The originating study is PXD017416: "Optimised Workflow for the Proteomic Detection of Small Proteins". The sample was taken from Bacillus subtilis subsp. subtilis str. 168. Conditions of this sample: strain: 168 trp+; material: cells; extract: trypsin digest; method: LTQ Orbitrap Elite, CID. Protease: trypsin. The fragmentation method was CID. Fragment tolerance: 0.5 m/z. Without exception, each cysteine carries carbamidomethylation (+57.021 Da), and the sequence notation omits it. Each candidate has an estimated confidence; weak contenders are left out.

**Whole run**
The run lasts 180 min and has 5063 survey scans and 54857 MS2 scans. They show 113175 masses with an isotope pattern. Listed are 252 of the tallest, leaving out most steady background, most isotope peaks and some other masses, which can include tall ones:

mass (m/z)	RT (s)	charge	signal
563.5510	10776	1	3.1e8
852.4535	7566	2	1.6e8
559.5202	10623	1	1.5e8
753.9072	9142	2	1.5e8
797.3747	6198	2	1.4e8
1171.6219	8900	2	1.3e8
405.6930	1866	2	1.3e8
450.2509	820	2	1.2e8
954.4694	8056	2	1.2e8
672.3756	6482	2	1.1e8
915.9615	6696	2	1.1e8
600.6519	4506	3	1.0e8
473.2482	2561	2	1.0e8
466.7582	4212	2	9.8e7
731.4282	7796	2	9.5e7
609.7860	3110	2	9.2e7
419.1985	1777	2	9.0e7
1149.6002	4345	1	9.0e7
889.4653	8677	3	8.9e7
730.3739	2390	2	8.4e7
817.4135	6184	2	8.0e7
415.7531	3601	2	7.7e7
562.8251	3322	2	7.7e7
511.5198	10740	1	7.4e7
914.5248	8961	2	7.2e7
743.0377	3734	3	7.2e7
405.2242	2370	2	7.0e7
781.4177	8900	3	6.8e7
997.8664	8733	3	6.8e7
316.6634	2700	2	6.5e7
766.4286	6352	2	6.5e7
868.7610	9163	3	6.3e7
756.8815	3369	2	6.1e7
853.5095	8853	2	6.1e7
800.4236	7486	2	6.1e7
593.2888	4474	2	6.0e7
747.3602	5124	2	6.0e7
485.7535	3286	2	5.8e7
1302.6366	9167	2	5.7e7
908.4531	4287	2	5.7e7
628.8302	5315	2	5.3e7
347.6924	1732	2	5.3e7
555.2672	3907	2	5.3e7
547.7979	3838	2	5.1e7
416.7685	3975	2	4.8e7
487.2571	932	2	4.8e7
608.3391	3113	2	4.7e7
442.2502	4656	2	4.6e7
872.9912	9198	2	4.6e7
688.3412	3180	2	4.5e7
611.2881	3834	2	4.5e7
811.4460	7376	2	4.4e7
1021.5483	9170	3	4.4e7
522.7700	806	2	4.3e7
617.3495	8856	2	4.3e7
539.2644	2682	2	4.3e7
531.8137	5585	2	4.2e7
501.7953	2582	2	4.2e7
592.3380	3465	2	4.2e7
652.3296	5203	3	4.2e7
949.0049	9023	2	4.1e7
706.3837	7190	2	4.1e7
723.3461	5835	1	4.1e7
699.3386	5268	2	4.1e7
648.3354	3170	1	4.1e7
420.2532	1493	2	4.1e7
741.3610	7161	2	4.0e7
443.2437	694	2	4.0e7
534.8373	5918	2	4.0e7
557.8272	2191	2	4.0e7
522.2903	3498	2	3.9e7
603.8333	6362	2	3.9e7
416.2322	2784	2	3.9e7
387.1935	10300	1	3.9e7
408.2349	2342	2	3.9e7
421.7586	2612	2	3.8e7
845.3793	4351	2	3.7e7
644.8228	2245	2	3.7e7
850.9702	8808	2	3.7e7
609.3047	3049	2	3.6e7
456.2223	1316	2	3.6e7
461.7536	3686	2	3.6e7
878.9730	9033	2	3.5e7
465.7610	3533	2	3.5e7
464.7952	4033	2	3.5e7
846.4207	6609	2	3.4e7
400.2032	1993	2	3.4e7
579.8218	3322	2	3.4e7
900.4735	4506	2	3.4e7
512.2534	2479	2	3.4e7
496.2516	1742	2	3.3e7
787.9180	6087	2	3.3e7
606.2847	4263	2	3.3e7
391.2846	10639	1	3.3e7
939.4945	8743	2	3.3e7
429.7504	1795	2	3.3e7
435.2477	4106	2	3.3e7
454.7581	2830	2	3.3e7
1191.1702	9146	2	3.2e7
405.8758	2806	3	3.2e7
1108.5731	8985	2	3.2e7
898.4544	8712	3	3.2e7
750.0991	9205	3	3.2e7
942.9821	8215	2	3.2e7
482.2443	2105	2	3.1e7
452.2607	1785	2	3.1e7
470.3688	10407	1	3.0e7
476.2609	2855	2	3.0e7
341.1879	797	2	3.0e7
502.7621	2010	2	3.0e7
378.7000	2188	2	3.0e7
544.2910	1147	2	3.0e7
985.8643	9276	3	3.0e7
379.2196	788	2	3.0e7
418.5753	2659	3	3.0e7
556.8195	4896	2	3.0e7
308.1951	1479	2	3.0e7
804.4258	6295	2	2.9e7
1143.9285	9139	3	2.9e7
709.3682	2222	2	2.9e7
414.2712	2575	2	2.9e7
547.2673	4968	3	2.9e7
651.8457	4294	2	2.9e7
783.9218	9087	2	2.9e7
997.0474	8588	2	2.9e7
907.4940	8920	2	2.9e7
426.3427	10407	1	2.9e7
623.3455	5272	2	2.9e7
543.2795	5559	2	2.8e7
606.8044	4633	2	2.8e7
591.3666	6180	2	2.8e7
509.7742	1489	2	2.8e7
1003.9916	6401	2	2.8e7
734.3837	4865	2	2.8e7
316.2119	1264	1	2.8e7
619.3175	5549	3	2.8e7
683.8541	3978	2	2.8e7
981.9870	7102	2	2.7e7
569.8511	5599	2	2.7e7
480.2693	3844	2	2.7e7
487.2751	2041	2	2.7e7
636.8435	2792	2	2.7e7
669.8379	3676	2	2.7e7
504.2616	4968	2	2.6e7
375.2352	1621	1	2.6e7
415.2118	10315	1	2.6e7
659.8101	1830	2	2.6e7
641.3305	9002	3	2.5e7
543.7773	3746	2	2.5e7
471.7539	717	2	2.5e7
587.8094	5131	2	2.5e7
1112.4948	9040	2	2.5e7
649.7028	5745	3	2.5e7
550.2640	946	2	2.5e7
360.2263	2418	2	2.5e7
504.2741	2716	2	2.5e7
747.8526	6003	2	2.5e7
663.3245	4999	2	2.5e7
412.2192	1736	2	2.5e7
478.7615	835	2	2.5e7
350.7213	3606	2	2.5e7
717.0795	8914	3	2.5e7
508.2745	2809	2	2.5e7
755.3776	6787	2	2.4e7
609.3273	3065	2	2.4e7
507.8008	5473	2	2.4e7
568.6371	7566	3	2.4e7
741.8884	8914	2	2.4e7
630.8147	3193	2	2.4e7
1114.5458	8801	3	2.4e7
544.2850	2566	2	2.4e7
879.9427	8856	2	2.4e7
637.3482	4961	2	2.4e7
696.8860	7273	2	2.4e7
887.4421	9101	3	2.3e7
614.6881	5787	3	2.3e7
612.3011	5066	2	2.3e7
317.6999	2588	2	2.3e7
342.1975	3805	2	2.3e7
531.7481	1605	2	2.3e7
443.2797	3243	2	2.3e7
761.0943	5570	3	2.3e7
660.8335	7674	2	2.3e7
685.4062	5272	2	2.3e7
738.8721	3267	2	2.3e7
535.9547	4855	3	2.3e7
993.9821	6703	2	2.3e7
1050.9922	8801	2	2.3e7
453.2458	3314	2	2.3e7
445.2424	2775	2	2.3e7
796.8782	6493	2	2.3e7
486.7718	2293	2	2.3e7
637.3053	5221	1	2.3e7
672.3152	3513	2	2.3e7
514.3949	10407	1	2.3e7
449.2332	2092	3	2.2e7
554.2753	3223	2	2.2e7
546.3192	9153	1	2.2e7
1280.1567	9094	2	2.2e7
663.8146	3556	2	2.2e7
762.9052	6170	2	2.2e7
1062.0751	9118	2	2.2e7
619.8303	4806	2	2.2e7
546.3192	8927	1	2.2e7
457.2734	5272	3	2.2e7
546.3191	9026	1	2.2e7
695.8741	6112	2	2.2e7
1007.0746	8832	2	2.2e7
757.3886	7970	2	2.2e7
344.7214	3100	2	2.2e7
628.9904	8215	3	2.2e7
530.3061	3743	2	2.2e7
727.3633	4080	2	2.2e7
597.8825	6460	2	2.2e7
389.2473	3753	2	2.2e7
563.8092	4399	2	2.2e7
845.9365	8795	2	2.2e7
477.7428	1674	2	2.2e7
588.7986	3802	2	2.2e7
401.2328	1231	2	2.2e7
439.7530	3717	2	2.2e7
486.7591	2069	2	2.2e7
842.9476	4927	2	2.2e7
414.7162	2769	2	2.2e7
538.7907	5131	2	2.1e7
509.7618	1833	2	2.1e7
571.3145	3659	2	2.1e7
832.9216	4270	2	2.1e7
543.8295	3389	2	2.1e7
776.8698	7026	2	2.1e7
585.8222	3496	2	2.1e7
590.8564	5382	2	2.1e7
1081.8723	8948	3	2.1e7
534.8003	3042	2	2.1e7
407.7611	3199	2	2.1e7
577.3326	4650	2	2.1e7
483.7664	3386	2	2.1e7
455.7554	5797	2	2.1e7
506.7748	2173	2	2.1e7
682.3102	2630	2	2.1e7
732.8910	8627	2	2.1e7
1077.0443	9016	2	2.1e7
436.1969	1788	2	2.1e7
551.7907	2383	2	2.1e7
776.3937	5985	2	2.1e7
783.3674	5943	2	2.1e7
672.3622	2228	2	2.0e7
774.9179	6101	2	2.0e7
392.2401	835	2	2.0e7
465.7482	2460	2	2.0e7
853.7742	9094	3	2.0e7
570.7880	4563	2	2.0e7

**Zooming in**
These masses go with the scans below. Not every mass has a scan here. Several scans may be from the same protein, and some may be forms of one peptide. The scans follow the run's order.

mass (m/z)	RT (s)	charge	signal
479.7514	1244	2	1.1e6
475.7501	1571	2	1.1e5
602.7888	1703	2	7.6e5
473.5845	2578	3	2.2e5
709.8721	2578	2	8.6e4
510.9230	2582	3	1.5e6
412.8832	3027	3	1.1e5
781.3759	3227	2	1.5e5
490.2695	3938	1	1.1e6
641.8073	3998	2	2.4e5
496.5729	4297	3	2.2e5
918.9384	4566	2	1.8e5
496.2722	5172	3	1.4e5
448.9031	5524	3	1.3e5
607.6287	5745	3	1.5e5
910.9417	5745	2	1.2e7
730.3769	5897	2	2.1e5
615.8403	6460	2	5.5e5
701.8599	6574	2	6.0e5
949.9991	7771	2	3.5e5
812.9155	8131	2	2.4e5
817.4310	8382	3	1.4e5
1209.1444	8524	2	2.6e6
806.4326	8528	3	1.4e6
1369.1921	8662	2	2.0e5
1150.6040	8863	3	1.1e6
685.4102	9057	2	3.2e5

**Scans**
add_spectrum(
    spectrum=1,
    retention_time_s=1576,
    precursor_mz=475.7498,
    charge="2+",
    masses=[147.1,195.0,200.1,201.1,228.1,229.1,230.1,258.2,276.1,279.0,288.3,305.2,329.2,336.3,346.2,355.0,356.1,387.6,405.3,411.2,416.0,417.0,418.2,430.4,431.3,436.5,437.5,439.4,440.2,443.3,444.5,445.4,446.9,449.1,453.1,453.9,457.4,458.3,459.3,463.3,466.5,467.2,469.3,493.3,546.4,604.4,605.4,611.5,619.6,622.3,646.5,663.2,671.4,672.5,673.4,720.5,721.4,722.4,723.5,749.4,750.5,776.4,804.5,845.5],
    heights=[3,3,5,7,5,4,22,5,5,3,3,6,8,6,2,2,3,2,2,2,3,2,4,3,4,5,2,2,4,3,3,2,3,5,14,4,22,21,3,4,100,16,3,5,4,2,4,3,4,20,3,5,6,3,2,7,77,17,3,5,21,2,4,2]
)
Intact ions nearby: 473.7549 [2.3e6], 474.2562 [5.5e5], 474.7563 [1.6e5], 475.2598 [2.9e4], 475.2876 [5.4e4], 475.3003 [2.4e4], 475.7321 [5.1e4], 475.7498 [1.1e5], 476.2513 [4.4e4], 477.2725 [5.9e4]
Assigned peaks:
y1: 147.1
y3: 346.2
y4: 493.3
y5: 622.3
y6: 721.4
b2: 230.1
b4: 458.3
b7: 804.5
y2-NH3: 258.2
y5-H2O: 604.4
b4-H2O: 440.2
precursor-H2O 2+: 466.5
b4 iso1: 459.3
y6 iso1: 722.4
Proposed peptides: {"TQVEFAQK": "98%"}
From: Plipastatin synthase subunit A (ppsA, P39845)

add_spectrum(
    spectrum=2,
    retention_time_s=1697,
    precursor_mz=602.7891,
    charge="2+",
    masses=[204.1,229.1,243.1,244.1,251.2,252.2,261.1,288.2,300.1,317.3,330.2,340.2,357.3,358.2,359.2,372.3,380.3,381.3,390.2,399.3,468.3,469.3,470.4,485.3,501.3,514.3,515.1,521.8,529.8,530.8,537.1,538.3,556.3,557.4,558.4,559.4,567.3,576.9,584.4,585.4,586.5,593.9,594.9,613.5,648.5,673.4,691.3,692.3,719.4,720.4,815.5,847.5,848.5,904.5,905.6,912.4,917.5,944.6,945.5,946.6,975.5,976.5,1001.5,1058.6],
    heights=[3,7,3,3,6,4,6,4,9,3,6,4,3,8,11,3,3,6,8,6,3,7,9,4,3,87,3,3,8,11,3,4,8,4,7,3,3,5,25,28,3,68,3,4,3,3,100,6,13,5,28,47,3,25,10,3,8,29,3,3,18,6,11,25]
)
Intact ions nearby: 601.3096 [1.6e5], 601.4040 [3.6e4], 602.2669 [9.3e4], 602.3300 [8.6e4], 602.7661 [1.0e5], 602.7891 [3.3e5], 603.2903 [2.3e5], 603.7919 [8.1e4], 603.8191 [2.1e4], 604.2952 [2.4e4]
Assigned peaks:
y2: 204.1
y3: 261.1
y4: 390.2
y7: 691.3
y8: 847.5
y11 2+: 530.8
b5: 358.2
b6: 514.3
b9: 815.5
b10: 944.6
b11: 1001.5
b12: 1058.6
b12 2+: 529.8
y3-H2O: 243.1
y3-NH3: 244.1
y4-H2O: 372.3
y7-H2O: 673.4
b5-H2O: 340.2
a5: 330.2
precursor-H2O 2+: 593.9
b6 iso1: 515.1
y7 iso1: 692.3
y8 iso1: 848.5
b10 iso1: 945.5
Proposed peptides: {"SGGGVRPGFEGGQ": "99%"}
From: Large ribosomal subunit protein uL15 (rplO, P19946)

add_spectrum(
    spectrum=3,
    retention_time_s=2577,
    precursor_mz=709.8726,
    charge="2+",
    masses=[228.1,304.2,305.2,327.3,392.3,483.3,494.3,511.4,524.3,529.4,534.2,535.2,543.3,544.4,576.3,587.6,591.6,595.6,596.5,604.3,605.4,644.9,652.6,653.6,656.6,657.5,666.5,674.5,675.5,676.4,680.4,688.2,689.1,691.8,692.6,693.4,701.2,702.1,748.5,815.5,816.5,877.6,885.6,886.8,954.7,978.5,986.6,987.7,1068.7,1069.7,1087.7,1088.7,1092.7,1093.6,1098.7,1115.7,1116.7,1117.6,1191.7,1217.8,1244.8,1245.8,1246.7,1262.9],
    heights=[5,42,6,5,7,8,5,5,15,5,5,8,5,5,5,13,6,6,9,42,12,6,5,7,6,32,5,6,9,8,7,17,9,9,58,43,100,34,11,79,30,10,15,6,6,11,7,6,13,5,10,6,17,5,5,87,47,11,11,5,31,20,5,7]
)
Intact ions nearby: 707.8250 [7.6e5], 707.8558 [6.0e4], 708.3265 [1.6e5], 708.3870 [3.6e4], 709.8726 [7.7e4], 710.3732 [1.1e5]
Assigned peaks:
y2: 304.2
y4: 534.2
y7: 815.5
y9 2+: 543.3
b5: 604.3
b8: 885.6
b9: 986.6
b10: 1115.7
b11: 1244.8
y9-NH3: 1068.7
b10-NH3: 1098.7
precursor-H2O 2+: 701.2
b5 iso1: 605.4
y7 iso1: 816.5
b8 iso1: 886.8
y9-NH3 iso1: 1069.7
b10 iso1: 1116.7
b11 iso1: 1245.8
Proposed peptides: {"GYLNRPALTEER": "99%"}
From: Plipastatin synthase subunit A (ppsA, P39845) (or a close relative)

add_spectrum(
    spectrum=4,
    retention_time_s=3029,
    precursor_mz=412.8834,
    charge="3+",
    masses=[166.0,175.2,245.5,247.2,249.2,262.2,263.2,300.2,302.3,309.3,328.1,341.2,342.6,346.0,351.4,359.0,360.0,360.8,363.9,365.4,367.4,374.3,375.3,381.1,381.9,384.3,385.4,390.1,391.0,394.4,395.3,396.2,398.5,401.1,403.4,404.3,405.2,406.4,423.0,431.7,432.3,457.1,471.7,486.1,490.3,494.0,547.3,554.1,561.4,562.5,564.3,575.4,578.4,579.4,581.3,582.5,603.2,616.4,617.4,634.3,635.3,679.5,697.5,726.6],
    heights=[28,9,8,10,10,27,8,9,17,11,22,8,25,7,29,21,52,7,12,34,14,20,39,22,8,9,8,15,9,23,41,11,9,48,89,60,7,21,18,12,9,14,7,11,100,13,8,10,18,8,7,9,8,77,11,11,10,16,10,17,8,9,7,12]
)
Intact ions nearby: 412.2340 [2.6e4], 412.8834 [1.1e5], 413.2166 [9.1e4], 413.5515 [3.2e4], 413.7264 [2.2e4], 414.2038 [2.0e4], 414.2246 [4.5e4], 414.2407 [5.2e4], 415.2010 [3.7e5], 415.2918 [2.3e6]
Assigned peaks:
y1: 175.2
y2: 262.2
y3: 375.3
y4: 490.3
y5 2+: 302.3
b6: 634.3
b7 2+: 374.3
b8 2+: 431.7
b7-H2O 2+: 365.4
b6 iso1: 635.3
Proposed peptides: {"EGHVPNIDISR": "99%"}
From: Plipastatin synthase subunit A (ppsA, P39845)

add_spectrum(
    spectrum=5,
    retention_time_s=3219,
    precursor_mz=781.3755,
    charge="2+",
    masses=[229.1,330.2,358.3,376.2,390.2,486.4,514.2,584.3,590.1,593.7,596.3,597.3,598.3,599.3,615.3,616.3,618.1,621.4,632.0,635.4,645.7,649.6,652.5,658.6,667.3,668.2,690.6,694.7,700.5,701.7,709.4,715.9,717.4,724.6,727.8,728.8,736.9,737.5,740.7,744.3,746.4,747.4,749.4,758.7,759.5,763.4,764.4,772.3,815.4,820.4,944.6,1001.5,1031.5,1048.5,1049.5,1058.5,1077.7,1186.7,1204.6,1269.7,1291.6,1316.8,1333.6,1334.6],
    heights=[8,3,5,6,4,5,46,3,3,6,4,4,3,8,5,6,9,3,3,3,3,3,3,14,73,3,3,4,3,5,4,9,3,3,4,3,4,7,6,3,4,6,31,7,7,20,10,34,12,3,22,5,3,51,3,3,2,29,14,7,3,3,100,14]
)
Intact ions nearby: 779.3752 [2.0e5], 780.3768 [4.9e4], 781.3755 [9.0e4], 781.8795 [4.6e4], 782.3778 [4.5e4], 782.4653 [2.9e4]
Against scan 2, this peptide measures about 357.17 Da heavier. Recurring here: that scan's b6, b9, b10, b11 and b12. Shifted by that mass, divided by the ion's charge: that scan's y3 to 618.1 (y6 here), y4 to 747.4 (y7 here), y7 to 1048.5 (y10 here), y8 to 1204.6 (y11 here), y11 2+ to 709.4 (y14 2+ here).
Assigned peaks:
y2: 229.1
y3: 376.2
y6: 618.1
y7: 747.4
y10: 1048.5
y11: 1204.6
y12 2+: 652.5
y14 2+: 709.4
b6: 514.2
b9: 815.4
b10: 944.6
b11: 1001.5
b12: 1058.5
b13: 1186.7
b14: 1333.6
b14 2+: 667.3
b15 2+: 715.9
y10-NH3: 1031.5
a5: 330.2
precursor-H2O 2+: 772.3
y10 iso1: 1049.5
b14 iso1: 1334.6
Proposed peptides: {"SGGGVRPGFEGGQM(ox)PL": "99%"}
From: Large ribosomal subunit protein uL15 (rplO, P19946)

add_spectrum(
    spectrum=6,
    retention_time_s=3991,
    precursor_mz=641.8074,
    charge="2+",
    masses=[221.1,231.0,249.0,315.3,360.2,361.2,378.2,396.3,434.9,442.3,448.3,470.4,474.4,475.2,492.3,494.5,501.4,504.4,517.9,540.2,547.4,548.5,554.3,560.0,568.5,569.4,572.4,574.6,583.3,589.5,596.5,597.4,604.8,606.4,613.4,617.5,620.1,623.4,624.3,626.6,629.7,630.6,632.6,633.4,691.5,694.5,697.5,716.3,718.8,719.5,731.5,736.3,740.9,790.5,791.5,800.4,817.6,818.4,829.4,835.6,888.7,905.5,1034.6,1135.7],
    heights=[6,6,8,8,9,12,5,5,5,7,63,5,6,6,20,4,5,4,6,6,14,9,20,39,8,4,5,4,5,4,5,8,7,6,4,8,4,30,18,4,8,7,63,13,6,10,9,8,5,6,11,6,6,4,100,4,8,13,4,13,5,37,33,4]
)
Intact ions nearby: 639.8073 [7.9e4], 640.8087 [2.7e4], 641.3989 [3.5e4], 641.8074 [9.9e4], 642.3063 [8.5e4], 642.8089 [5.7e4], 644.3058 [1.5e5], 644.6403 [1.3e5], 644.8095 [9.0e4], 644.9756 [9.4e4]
Assigned peaks:
y3: 361.2
y4: 448.3
y5: 547.4
y6: 694.5
y7: 791.5
y7 2+: 396.3
y8: 905.5
y9: 1034.6
y9 2+: 517.9
y10: 1135.7
y10 2+: 568.5
b3: 378.2
b4: 492.3
b5: 589.5
b6: 736.3
b7: 835.6
b3-H2O: 360.2
b4-H2O: 474.4
b4-NH3: 475.2
b5-NH3: 572.4
b7-NH3: 818.4
precursor-H2O 2+: 632.6
Proposed peptides: {"FTENPFVSGER": "99%"}
From: Plipastatin synthase subunit A (ppsA, P39845)

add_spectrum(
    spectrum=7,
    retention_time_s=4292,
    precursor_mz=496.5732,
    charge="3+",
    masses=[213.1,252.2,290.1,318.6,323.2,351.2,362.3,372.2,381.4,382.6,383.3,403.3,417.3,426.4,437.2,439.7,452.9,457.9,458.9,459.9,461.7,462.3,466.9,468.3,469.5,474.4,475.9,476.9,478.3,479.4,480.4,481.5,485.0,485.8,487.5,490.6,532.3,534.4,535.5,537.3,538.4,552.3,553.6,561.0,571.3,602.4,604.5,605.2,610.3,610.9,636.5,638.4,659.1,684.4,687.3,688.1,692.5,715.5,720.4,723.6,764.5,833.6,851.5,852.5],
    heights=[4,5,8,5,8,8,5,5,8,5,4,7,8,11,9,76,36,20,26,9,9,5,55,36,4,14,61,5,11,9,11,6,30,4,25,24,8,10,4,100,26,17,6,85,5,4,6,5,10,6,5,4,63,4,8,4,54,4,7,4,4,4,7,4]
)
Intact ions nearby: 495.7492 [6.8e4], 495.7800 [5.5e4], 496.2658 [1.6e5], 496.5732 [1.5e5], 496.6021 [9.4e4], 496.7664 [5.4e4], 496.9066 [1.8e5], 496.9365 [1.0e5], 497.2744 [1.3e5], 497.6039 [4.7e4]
Assigned peaks:
y2: 290.1
y3: 437.2
y7 2+: 475.9
y8 2+: 532.3
y9 2+: 561.0
y10 2+: 610.3
y11 2+: 659.1
y11 3+: 439.7
y12 2+: 687.3
y12 3+: 458.9
b9 2+: 452.9
b3-NH3: 252.2
b4-NH3: 351.2
precursor-H2O 3+: 490.6
Proposed peptides: {"NGPVGIHDNFFDR": "99%"}
From: Plipastatin synthase subunit A (ppsA, P39845) (or a close relative)

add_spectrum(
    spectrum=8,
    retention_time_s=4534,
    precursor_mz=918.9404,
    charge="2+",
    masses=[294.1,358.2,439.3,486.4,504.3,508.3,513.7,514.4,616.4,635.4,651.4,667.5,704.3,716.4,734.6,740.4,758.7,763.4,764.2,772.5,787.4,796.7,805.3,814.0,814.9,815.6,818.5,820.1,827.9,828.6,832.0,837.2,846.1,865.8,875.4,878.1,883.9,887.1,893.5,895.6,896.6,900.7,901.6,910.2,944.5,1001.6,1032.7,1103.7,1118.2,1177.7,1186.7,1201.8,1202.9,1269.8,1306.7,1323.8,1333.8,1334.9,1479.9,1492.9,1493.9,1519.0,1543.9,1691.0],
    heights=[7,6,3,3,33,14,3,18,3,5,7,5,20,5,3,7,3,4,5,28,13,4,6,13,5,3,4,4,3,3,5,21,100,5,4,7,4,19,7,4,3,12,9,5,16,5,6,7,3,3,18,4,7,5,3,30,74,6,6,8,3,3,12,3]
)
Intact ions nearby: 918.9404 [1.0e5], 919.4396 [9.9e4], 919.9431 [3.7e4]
Relative to scan 5, this peptide measures about 275.13 Da heavier. Shared peaks include that scan's b6, b9, b10, b11, b13 and b14. Shifted by that mass: scan 5's y2 to 504.3 (y4 here), y6 to 893.5 (y8 here), y10 to 1323.8 (y12 here), y11 to 1479.9 (y13 here).
Assigned peaks:
y2: 294.1
y4: 504.3
y8: 893.5
y12: 1323.8
y13: 1479.9
y13 2+: 740.4
b5: 358.2
b6: 514.4
b9: 815.6
b10: 944.5
b11: 1001.6
b13: 1186.7
b14: 1333.8
b16: 1543.9
b16 2+: 772.5
b17: 1691.0
b17 2+: 846.1
y12-NH3: 1306.7
b17-H2O 2+: 837.2
a9: 787.4
precursor-H2O 2+: 910.2
b14 iso1: 1334.9
Proposed peptides: {"SGGGVRPGFEGGQM(ox)PLFQ": "99%"}
From: Large ribosomal subunit protein uL15 (rplO, P19946)

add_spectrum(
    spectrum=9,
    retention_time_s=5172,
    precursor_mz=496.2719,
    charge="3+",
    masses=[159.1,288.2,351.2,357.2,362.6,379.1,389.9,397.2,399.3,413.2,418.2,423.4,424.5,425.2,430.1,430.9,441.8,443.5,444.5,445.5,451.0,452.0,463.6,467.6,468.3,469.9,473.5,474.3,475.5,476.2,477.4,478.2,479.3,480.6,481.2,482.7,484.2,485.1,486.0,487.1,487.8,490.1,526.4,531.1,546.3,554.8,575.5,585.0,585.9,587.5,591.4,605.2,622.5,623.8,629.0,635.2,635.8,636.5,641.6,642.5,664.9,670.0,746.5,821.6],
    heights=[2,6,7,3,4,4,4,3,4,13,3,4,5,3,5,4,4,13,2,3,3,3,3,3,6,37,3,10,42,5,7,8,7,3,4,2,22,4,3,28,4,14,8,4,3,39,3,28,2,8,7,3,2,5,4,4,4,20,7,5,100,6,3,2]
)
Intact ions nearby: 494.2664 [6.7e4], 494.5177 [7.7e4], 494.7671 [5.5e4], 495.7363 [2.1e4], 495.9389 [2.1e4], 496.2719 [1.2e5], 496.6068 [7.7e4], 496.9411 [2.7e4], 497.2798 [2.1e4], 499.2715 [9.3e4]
Assigned peaks:
y2: 288.2
y4: 474.3
y5: 587.5
y7 2+: 413.2
y8 2+: 469.9
y9 2+: 526.4
y10 2+: 554.8
y11 2+: 636.5
y12 2+: 664.9
b2: 159.1
b4: 379.1
Proposed peptides: {"GTGYGLLTHIGELR": "99%"}
From: Plipastatin synthase subunit A (ppsA, P39845)

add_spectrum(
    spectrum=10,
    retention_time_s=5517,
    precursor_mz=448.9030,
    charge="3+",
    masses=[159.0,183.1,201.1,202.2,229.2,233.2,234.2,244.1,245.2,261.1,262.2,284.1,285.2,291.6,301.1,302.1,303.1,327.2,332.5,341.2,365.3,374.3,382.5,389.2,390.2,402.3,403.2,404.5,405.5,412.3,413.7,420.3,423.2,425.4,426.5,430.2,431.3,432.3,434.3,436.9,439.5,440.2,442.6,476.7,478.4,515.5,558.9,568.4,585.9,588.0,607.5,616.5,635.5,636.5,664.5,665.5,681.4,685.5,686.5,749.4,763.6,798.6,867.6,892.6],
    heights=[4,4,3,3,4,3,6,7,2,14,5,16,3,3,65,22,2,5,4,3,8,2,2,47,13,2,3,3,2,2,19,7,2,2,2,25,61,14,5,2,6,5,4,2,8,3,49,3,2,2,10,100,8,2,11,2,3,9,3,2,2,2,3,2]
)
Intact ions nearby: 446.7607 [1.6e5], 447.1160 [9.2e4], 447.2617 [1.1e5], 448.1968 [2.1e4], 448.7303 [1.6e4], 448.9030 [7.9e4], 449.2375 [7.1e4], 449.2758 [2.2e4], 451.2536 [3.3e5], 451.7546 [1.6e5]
Assigned peaks:
y3: 365.3
y4: 478.4
y5: 664.5
y6: 763.6
y7: 892.6
y8 2+: 515.5
y9 2+: 558.9
y10 2+: 616.5
b2: 229.2
b6: 681.4
b7: 867.6
b7 2+: 434.3
y10-H2O 2+: 607.5
y5 iso1: 665.5
Proposed peptides: {"IDSHEVWLFAK": "99%"}
From: Plipastatin synthase subunit A (ppsA, P39845)

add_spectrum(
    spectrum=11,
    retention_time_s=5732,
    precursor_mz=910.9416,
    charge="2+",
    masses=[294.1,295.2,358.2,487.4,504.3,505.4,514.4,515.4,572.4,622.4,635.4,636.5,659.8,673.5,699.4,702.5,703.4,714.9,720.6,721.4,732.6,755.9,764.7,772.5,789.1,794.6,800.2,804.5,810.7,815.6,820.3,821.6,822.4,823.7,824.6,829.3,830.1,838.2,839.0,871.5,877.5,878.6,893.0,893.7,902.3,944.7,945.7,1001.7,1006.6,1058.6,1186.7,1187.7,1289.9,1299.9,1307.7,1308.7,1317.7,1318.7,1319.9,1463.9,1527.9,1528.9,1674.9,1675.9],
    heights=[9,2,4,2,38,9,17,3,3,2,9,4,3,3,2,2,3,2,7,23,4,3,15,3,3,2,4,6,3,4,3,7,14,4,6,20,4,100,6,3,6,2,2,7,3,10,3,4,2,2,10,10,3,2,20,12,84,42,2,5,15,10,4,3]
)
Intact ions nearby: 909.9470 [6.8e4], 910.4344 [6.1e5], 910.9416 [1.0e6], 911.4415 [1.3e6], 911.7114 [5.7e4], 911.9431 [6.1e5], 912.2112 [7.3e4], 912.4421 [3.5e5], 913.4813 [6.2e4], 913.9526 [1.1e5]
Relative to scan 8, this peptide measures about 16.00 Da lighter. Recurring here: scan 8's b5, b6, b9, b10, b11, b13, y2 and y4. Shifted by that mass, divided by the ion's charge: scan 8's b14 to 1317.7, b16 to 1527.9, b16 2+ to 764.7, b17 to 1674.9, b17 2+ to 838.2.
Assigned peaks:
y2: 294.1
y4: 504.3
y5: 635.4
y8: 877.5
y9: 1006.6
y12: 1307.7
y13: 1463.9
y13 2+: 732.6
y15 2+: 810.7
b5: 358.2
b6: 514.4
b9: 815.6
b10: 944.7
b11: 1001.7
b12: 1058.6
b13: 1186.7
b14: 1317.7
b16: 1527.9
b16 2+: 764.7
b17: 1674.9
b17 2+: 838.2
y4-NH3: 487.4
y4 iso1: 505.4
b6 iso1: 515.4
y5 iso1: 636.5
y8 iso1: 878.6
b10 iso1: 945.7
y12 iso1: 1308.7
b14 iso1: 1318.7
b16 iso1: 1528.9
b17 iso1: 1675.9
Proposed peptides: {"SGGGVRPGFEGGQMPLFQ": "99%"}
From: Large ribosomal subunit protein uL15 (rplO, P19946)

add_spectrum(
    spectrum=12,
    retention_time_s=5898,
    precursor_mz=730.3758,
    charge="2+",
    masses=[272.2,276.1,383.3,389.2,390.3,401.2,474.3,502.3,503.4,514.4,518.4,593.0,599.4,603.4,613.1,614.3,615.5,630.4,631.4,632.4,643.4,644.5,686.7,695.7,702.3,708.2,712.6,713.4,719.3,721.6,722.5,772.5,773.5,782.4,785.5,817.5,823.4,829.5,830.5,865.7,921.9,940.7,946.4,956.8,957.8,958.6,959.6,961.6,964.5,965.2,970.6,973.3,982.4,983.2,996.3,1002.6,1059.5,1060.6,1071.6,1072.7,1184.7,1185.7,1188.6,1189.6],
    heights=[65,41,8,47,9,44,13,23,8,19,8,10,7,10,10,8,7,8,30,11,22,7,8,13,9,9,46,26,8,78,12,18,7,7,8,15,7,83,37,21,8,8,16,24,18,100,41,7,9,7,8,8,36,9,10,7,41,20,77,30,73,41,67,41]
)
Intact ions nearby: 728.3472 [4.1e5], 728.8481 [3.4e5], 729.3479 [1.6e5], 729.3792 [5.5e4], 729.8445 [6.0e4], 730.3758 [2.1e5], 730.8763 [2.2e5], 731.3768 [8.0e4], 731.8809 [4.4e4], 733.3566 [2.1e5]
Assigned peaks:
y2: 272.2
y3: 401.2
y4: 514.4
y5: 643.4
y6: 772.5
y7: 829.5
y8: 958.6
y9: 1071.6
y10: 1184.7
y10 2+: 593.0
b2: 276.1
b3: 389.2
b4: 502.3
b5: 631.4
b7: 817.5
b8: 946.4
b9: 1059.5
b10: 1188.6
y3-H2O: 383.3
b5-NH3: 614.3
a4: 474.3
a5: 603.4
precursor-H2O 2+: 721.6
b3 iso1: 390.3
b4 iso1: 503.4
b5 iso1: 632.4
y5 iso1: 644.5
y6 iso1: 773.5
y7 iso1: 830.5
y8 iso1: 959.6
b9 iso1: 1060.6
y9 iso1: 1072.7
y10 iso1: 1185.7
b10 iso1: 1189.6
Proposed peptides: {"FQLLEGEELEPR": "99%"}
From: Plipastatin synthase subunit A (ppsA, P39845)

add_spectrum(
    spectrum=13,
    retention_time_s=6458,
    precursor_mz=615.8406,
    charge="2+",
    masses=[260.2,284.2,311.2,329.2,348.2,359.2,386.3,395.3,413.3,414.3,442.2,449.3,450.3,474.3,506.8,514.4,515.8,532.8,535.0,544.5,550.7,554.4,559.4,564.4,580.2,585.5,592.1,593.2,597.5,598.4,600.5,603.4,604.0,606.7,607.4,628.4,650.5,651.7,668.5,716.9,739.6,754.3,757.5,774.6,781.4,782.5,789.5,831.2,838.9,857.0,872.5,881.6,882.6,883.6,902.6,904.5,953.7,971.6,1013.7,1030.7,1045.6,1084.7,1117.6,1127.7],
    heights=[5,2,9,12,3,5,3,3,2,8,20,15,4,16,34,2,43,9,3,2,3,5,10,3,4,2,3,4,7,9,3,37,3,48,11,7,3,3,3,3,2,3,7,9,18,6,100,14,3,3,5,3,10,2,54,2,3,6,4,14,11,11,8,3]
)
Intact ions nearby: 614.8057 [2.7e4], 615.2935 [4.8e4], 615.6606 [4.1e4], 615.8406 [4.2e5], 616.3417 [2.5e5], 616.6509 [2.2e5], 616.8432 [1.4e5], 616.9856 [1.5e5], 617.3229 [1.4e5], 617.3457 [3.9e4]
Assigned peaks:
y2: 260.2
y3: 359.2
y4: 474.3
y5: 603.4
y6: 789.5
y6 2+: 395.3
y7: 902.6
y8: 1030.7
y8 2+: 515.8
y9: 1117.6
y9 2+: 559.4
b3: 329.2
b4: 442.2
b5: 628.4
b6: 757.5
b7: 872.5
b8: 971.6
b9: 1084.7
y8-H2O 2+: 506.8
b3-H2O: 311.2
a4: 414.3
precursor-H2O 2+: 606.7
Proposed peptides: {"LSQLWEDVLK": "99%"}
From: Plipastatin synthase subunit A (ppsA, P39845) (or a close relative)

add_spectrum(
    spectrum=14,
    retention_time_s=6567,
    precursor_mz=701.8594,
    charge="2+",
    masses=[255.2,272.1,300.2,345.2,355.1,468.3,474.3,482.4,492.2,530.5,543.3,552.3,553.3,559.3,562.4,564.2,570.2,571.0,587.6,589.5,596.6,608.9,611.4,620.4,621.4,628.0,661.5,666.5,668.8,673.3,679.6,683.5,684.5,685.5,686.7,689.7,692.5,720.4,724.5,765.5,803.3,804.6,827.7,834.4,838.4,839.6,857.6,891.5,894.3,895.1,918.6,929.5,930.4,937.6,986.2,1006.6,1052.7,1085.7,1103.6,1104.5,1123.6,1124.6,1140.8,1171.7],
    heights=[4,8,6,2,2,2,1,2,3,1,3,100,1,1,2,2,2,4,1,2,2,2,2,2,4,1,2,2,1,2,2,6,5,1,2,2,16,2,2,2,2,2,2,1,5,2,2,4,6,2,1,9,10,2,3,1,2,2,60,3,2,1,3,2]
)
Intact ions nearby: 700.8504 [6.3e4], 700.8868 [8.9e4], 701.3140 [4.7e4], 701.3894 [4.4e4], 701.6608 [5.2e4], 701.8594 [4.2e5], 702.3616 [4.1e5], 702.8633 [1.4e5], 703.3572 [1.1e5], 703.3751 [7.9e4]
Assigned peaks:
y4: 492.2
y5: 621.4
y8: 891.5
y10: 1103.6
y10 2+: 552.3
y11 2+: 608.9
b2: 300.2
b6: 683.5
b10: 1171.7
y10-H2O: 1085.7
y10-H2O 2+: 543.3
a2: 272.1
precursor-H2O 2+: 692.5
y10 iso1: 1104.5
Proposed peptides: {"WLPDGNVEFLGR": "99%"}
From: Plipastatin synthase subunit A (ppsA, P39845) (or a close relative)

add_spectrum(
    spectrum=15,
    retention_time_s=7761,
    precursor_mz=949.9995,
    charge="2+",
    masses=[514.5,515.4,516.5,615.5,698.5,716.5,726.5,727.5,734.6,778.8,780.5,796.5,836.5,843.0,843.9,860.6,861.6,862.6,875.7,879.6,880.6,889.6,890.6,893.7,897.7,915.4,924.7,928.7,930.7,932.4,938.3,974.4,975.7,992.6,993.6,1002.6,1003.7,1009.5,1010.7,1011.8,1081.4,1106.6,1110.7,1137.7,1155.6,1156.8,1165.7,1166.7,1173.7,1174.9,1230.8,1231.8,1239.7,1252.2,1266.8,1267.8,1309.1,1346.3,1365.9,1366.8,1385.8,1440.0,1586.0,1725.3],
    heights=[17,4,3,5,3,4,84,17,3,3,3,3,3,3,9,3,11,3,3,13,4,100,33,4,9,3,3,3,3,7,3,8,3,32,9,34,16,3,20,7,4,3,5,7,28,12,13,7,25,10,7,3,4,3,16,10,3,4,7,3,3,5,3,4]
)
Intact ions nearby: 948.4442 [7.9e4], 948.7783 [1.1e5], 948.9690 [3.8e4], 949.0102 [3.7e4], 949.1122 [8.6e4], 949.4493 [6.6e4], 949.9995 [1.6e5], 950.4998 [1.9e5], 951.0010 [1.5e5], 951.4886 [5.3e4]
Assigned peaks:
y4: 514.5
y6: 726.5
y7: 889.6
y8: 1002.6
y9: 1165.7
y10: 1266.8
y11: 1365.9
y13: 1586.0
b7: 734.6
b8: 897.7
b9: 1010.7
b10: 1173.7
b12: 1385.8
b6-H2O: 615.5
b7-H2O: 716.5
b8-H2O: 879.6
b9-H2O: 992.6
b10-H2O: 1155.6
y4 iso1: 515.4
y6 iso1: 727.5
b8-H2O iso1: 880.6
y7 iso1: 890.6
b9-H2O iso1: 993.6
y8 iso1: 1003.7
b9 iso1: 1011.8
b10-H2O iso1: 1156.8
y9 iso1: 1166.7
y10 iso1: 1267.8
y11 iso1: 1366.8
Proposed peptides: {"TIVGYVTYLYPDPLER": "99%"}
From: Acetoin utilization protein AcuA (acuA, P39065)

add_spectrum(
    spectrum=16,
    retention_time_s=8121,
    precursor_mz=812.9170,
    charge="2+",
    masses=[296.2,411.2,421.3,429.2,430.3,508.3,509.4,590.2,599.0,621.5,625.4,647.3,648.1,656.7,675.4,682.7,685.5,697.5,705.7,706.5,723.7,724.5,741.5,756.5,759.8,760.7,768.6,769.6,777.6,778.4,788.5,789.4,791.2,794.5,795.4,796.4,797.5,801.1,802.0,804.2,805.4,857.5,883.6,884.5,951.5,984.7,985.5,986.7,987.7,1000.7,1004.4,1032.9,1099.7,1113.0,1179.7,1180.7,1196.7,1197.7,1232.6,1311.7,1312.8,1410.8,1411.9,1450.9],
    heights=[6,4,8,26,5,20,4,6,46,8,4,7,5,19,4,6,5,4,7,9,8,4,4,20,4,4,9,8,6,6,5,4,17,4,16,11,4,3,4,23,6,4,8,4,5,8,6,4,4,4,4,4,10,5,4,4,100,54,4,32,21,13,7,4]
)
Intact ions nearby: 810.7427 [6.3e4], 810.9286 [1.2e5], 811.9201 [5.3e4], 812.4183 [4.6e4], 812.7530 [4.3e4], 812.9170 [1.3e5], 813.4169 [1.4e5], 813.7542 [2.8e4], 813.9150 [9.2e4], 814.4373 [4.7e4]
Assigned peaks:
y3: 421.3
y5: 621.5
y6: 768.6
y7: 883.6
y8: 984.7
y9: 1099.7
y10: 1196.7
y10 2+: 599.0
y11: 1311.7
y11 2+: 656.7
y12: 1410.8
y13 2+: 756.5
b4: 429.2
b8: 857.5
b13: 1450.9
y10-NH3: 1179.7
b3-H2O: 296.2
b4-H2O: 411.2
y4 or b5-H2O: 508.3
precursor-H2O 2+: 804.2
b4 iso1: 430.3
y7 iso1: 884.5
y8 iso1: 985.5
y10 iso1: 1197.7
y11 iso1: 1312.8
y12 iso1: 1411.9
Proposed peptides: {"ITVDPDTDFLSFVR": "99%"}
From: Plipastatin synthase subunit A (ppsA, P39845)

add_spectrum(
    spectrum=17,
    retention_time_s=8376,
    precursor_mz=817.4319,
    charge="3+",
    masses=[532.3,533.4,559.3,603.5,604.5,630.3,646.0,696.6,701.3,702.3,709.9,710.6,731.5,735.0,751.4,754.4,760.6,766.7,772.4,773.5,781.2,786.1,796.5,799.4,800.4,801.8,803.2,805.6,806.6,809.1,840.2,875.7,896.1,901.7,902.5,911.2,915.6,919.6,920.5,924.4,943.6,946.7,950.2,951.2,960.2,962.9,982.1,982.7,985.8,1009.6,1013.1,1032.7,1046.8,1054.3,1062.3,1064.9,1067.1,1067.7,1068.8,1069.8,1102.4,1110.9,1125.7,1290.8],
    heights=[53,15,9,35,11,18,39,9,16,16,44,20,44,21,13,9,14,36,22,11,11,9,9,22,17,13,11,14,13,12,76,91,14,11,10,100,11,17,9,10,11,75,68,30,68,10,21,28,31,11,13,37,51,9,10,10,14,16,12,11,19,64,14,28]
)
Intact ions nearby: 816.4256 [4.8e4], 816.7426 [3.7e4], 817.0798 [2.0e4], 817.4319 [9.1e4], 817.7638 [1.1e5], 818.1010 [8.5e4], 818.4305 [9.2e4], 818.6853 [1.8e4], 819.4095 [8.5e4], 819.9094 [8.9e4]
Assigned peaks:
y4: 532.3
y5: 603.5
y6: 731.5
y11: 1290.8
y11 2+: 646.0
y12 2+: 709.9
y13 2+: 766.7
y14 2+: 840.2
y15 2+: 875.7
y16 2+: 911.2
y17 2+: 946.7
y18 2+: 982.1
y20 2+: 1110.9
b5: 559.3
b6: 630.3
b7: 701.3
b8: 772.4
b9: 919.6
b10: 1032.7
b14 2+: 760.6
b18 2+: 960.2
b8-H2O: 754.4
y19 2+ or y9: 1046.8
y4 iso1: 533.4
y5 iso1: 604.5
b8 iso1: 773.5
b9 iso1: 920.5
Proposed peptides: {"TEQEAAAAFIKPFDLSQAPLFR": "99%"}
From: Plipastatin synthase subunit A (ppsA, P39845) (or a close relative)

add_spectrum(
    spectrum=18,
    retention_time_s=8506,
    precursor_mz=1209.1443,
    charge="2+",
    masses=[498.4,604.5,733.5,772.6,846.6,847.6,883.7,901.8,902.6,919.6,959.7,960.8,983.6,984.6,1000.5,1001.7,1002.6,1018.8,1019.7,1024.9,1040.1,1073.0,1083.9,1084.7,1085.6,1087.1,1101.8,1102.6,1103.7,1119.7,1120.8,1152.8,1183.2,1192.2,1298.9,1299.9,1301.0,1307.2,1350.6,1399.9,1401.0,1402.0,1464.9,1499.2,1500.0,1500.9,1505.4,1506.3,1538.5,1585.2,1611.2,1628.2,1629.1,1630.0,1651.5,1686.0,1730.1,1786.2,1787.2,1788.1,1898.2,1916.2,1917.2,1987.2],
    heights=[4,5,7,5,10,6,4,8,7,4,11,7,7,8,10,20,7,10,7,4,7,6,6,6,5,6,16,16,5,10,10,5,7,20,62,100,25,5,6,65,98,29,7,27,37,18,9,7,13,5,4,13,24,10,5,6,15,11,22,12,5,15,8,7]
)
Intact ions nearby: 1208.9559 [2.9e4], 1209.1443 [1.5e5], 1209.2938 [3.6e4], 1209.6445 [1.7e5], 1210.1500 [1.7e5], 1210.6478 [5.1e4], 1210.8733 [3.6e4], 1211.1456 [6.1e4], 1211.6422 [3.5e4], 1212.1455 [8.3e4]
Assigned peaks:
y7: 733.5
y8: 846.6
y9: 959.7
y10: 1073.0
y12: 1298.9
y13: 1399.9
y14: 1499.2
y15: 1628.2
y17: 1786.2
y22 2+: 1152.8
b9: 919.6
b10: 1018.8
b11: 1119.7
y15-NH3: 1611.2
b8-H2O: 772.6
b10-H2O: 1000.5
b10-NH3: 1001.7
b11-H2O: 1101.8
b11-NH3: 1102.6
y8 iso1: 847.6
y9 iso1: 960.8
b10-NH3 iso1: 1002.6
b10 iso1: 1019.7
b11-NH3 iso1: 1103.7
Proposed peptides: {"LNGFAEGTEVTPELLLETGVISK": "99%"}
From: Large ribosomal subunit protein uL15 (rplO, P19946)

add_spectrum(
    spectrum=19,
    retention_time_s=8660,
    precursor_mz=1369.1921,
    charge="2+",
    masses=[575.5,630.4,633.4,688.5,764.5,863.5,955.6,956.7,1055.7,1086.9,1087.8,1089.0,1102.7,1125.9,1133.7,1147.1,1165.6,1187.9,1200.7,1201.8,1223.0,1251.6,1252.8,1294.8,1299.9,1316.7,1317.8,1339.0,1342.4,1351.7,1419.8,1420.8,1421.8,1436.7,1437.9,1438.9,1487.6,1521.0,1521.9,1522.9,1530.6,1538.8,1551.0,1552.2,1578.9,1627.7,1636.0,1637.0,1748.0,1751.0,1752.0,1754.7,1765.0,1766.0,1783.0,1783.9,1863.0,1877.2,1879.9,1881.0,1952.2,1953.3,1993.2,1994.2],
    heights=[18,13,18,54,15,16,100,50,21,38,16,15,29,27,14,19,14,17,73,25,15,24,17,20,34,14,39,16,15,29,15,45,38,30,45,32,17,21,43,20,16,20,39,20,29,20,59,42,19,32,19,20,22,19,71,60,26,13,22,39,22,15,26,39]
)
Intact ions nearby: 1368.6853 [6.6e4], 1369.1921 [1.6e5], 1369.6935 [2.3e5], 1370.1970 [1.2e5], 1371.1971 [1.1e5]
Assigned peaks:
y5: 575.5
y6: 688.5
y9: 955.6
y10: 1086.9
y11: 1200.7
y13: 1420.8
y14: 1521.9
y15: 1578.9
y16: 1636.0
y17: 1751.0
y19: 1993.2
b9: 1102.7
b12: 1317.8
b16: 1783.0
b16-H2O: 1765.0
b17-NH3 or y18-NH3: 1863.0
y18 or b17: 1879.9
y9 iso1: 956.7
y10 iso1: 1087.8
y11 iso1: 1201.8
y13 iso1: 1421.8
y14 iso1: 1522.9
y16 iso1: 1637.0
y17 iso1: 1752.0
b16 iso1: 1783.9
y19 iso1: 1994.2
Proposed peptides: {"IYVLQQLEDGGTGYNMPAVLELEGK": "99%"}
From: Plipastatin synthase subunit A (ppsA, P39845) (or a close relative)

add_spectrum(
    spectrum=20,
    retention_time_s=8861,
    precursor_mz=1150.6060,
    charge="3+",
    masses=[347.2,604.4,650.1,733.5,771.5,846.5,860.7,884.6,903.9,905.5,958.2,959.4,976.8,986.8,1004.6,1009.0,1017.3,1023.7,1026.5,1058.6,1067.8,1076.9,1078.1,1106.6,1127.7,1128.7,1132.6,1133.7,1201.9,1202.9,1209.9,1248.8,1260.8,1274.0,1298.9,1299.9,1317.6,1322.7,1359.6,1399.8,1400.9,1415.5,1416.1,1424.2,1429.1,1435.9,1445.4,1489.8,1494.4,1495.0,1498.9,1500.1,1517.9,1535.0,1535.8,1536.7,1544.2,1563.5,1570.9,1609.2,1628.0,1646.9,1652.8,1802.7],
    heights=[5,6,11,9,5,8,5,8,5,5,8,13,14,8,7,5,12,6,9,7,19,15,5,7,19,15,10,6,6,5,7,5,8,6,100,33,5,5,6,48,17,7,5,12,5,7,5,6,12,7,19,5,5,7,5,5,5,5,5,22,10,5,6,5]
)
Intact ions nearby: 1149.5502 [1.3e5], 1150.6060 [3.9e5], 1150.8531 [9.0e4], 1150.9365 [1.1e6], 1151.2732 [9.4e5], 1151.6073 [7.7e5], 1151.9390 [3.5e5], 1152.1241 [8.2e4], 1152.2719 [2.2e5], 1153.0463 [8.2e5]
Against scan 18, this peptide measures about 1032.52 Da heavier. Shared peaks include that scan's y7, y8, y9, y12, y13, y14 and y15.
Assigned peaks:
y3: 347.2
y6: 604.4
y7: 733.5
y8: 846.5
y9: 959.4
y11: 1201.9
y12: 1298.9
y12 2+: 650.1
y13: 1399.8
y14: 1498.9
y15: 1628.0
y18 2+: 958.2
y23 2+: 1209.9
y24 2+: 1274.0
b11: 1260.8
b12: 1317.6
b18 2+: 976.8
b19 2+: 1026.5
b20 2+: 1076.9
b26 2+: 1424.2
b30 2+: 1609.2
y17-H2O 2+: 884.6
y27-H2O 2+: 1435.9
y29-H2O 2+: 1535.0
b7-H2O: 771.5
b10-H2O: 1127.7
b14-H2O: 1517.9
b15-H2O: 1646.9
b19-H2O 2+: 1017.3
a9: 1004.6
b10-H2O iso1: 1128.7
y11 iso1: 1202.9
y12 iso1: 1299.9
y13 iso1: 1400.9
y14 iso1: 1500.1
Proposed peptides: {"EYAVVNLDKLN(deam)GFAEGTEVTPELLLETGVISK": "85%", "EYAVVN(deam)LDKLNGFAEGTEVTPELLLETGVISK": "5%"}
From: Large ribosomal subunit protein uL15 (rplO, P19946)

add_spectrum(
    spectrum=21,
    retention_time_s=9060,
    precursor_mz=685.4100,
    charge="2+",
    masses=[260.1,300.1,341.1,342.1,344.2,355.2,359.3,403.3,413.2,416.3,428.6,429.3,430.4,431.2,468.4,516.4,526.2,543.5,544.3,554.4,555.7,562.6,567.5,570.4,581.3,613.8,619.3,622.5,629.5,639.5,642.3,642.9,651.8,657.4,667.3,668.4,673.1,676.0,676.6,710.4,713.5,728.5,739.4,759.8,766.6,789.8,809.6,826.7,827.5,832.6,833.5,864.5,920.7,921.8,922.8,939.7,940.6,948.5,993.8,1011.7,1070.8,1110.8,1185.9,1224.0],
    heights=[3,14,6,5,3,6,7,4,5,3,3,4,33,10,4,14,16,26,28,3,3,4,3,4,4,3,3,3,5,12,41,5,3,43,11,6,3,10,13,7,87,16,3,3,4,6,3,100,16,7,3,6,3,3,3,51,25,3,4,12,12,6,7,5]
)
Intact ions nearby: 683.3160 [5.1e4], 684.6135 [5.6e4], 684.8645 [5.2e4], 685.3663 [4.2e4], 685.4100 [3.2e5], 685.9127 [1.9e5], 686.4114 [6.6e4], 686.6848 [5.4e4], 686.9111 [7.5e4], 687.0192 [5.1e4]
Assigned peaks:
y2: 260.1
y3: 359.3
y4: 430.4
y5: 543.5
y7: 713.5
y8: 826.7
y9: 939.7
y10: 1070.8
y11: 1185.9
y12 2+: 642.3
b3: 300.1
b4: 431.2
b5: 544.3
b6: 657.4
b7: 728.5
b8: 827.5
b9: 940.6
b10: 1011.7
b11: 1110.8
y9-H2O: 921.8
b4-H2O: 413.2
b5-H2O: 526.2
b6-H2O: 639.5
b7-H2O: 710.4
b10-H2O: 993.8
a5: 516.4
precursor-H2O 2+: 676.6
Proposed peptides: {"SPDMLIAVLAVLK": "99%"}
From: Plipastatin synthase subunit A (ppsA, P39845) (or a close relative)

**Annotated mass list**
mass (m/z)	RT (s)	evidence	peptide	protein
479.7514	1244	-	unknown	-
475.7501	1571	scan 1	TQVEFAQK	ppsA
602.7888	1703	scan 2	SGGGVRPGFEGGQ	rplO
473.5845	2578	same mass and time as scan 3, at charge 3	GYLNRPALTEER	ppsA (or a close relative)
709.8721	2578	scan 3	GYLNRPALTEER	ppsA (or a close relative)
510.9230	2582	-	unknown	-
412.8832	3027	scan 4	EGHVPNIDISR	ppsA
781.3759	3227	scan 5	SGGGVRPGFEGGQM(ox)PL	rplO
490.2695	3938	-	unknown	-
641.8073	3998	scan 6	FTENPFVSGER	ppsA
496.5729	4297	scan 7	NGPVGIHDNFFDR	ppsA (or a close relative)
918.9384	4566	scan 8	SGGGVRPGFEGGQM(ox)PLFQ	rplO
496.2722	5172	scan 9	GTGYGLLTHIGELR	ppsA
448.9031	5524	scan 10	IDSHEVWLFAK	ppsA
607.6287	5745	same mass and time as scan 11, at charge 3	SGGGVRPGFEGGQMPLFQ	rplO
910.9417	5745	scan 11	SGGGVRPGFEGGQMPLFQ	rplO
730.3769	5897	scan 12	FQLLEGEELEPR	ppsA
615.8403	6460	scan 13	LSQLWEDVLK	ppsA (or a close relative)
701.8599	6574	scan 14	WLPDGNVEFLGR	ppsA (or a close relative)
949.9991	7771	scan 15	TIVGYVTYLYPDPLER	acuA
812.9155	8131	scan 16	ITVDPDTDFLSFVR	ppsA
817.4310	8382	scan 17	TEQEAAAAFIKPFDLSQAPLFR	ppsA (or a close relative)
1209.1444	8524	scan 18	LNGFAEGTEVTPELLLETGVISK	rplO
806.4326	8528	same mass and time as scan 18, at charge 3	LNGFAEGTEVTPELLLETGVISK	rplO
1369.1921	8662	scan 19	IYVLQQLEDGGTGYNMPAVLELEGK	ppsA (or a close relative)
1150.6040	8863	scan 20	EYAVVNLDKLN(deam)GFAEGTEVTPELLLETGVISK (site uncertain)	rplO
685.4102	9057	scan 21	SPDMLIAVLAVLK	ppsA (or a close relative)

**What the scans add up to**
- Scans 1, 3, 4, 6, 7, 9, 10, 12, 13, 14, 16, 17, 19 and 21: 14 peptides of Plipastatin synthase subunit A (ppsA, P39845). These scans cover residues 61-72, 123-133, 297-310, 518-530, 813-824, 845-856, 970-992, 1061-1085, 1138-1159, 1489-1496, 1869-1879, 2374-2384 and 2427-2440 of its 2561 residues. 7 of the peptides could also come from a close relative.
- Scans 2, 5, 8, 11, 18 and 20: 5 peptides of Large ribosomal subunit protein uL15 (rplO, P19946). These scans cover residues 42-59 and 73-104 of its 146 residues.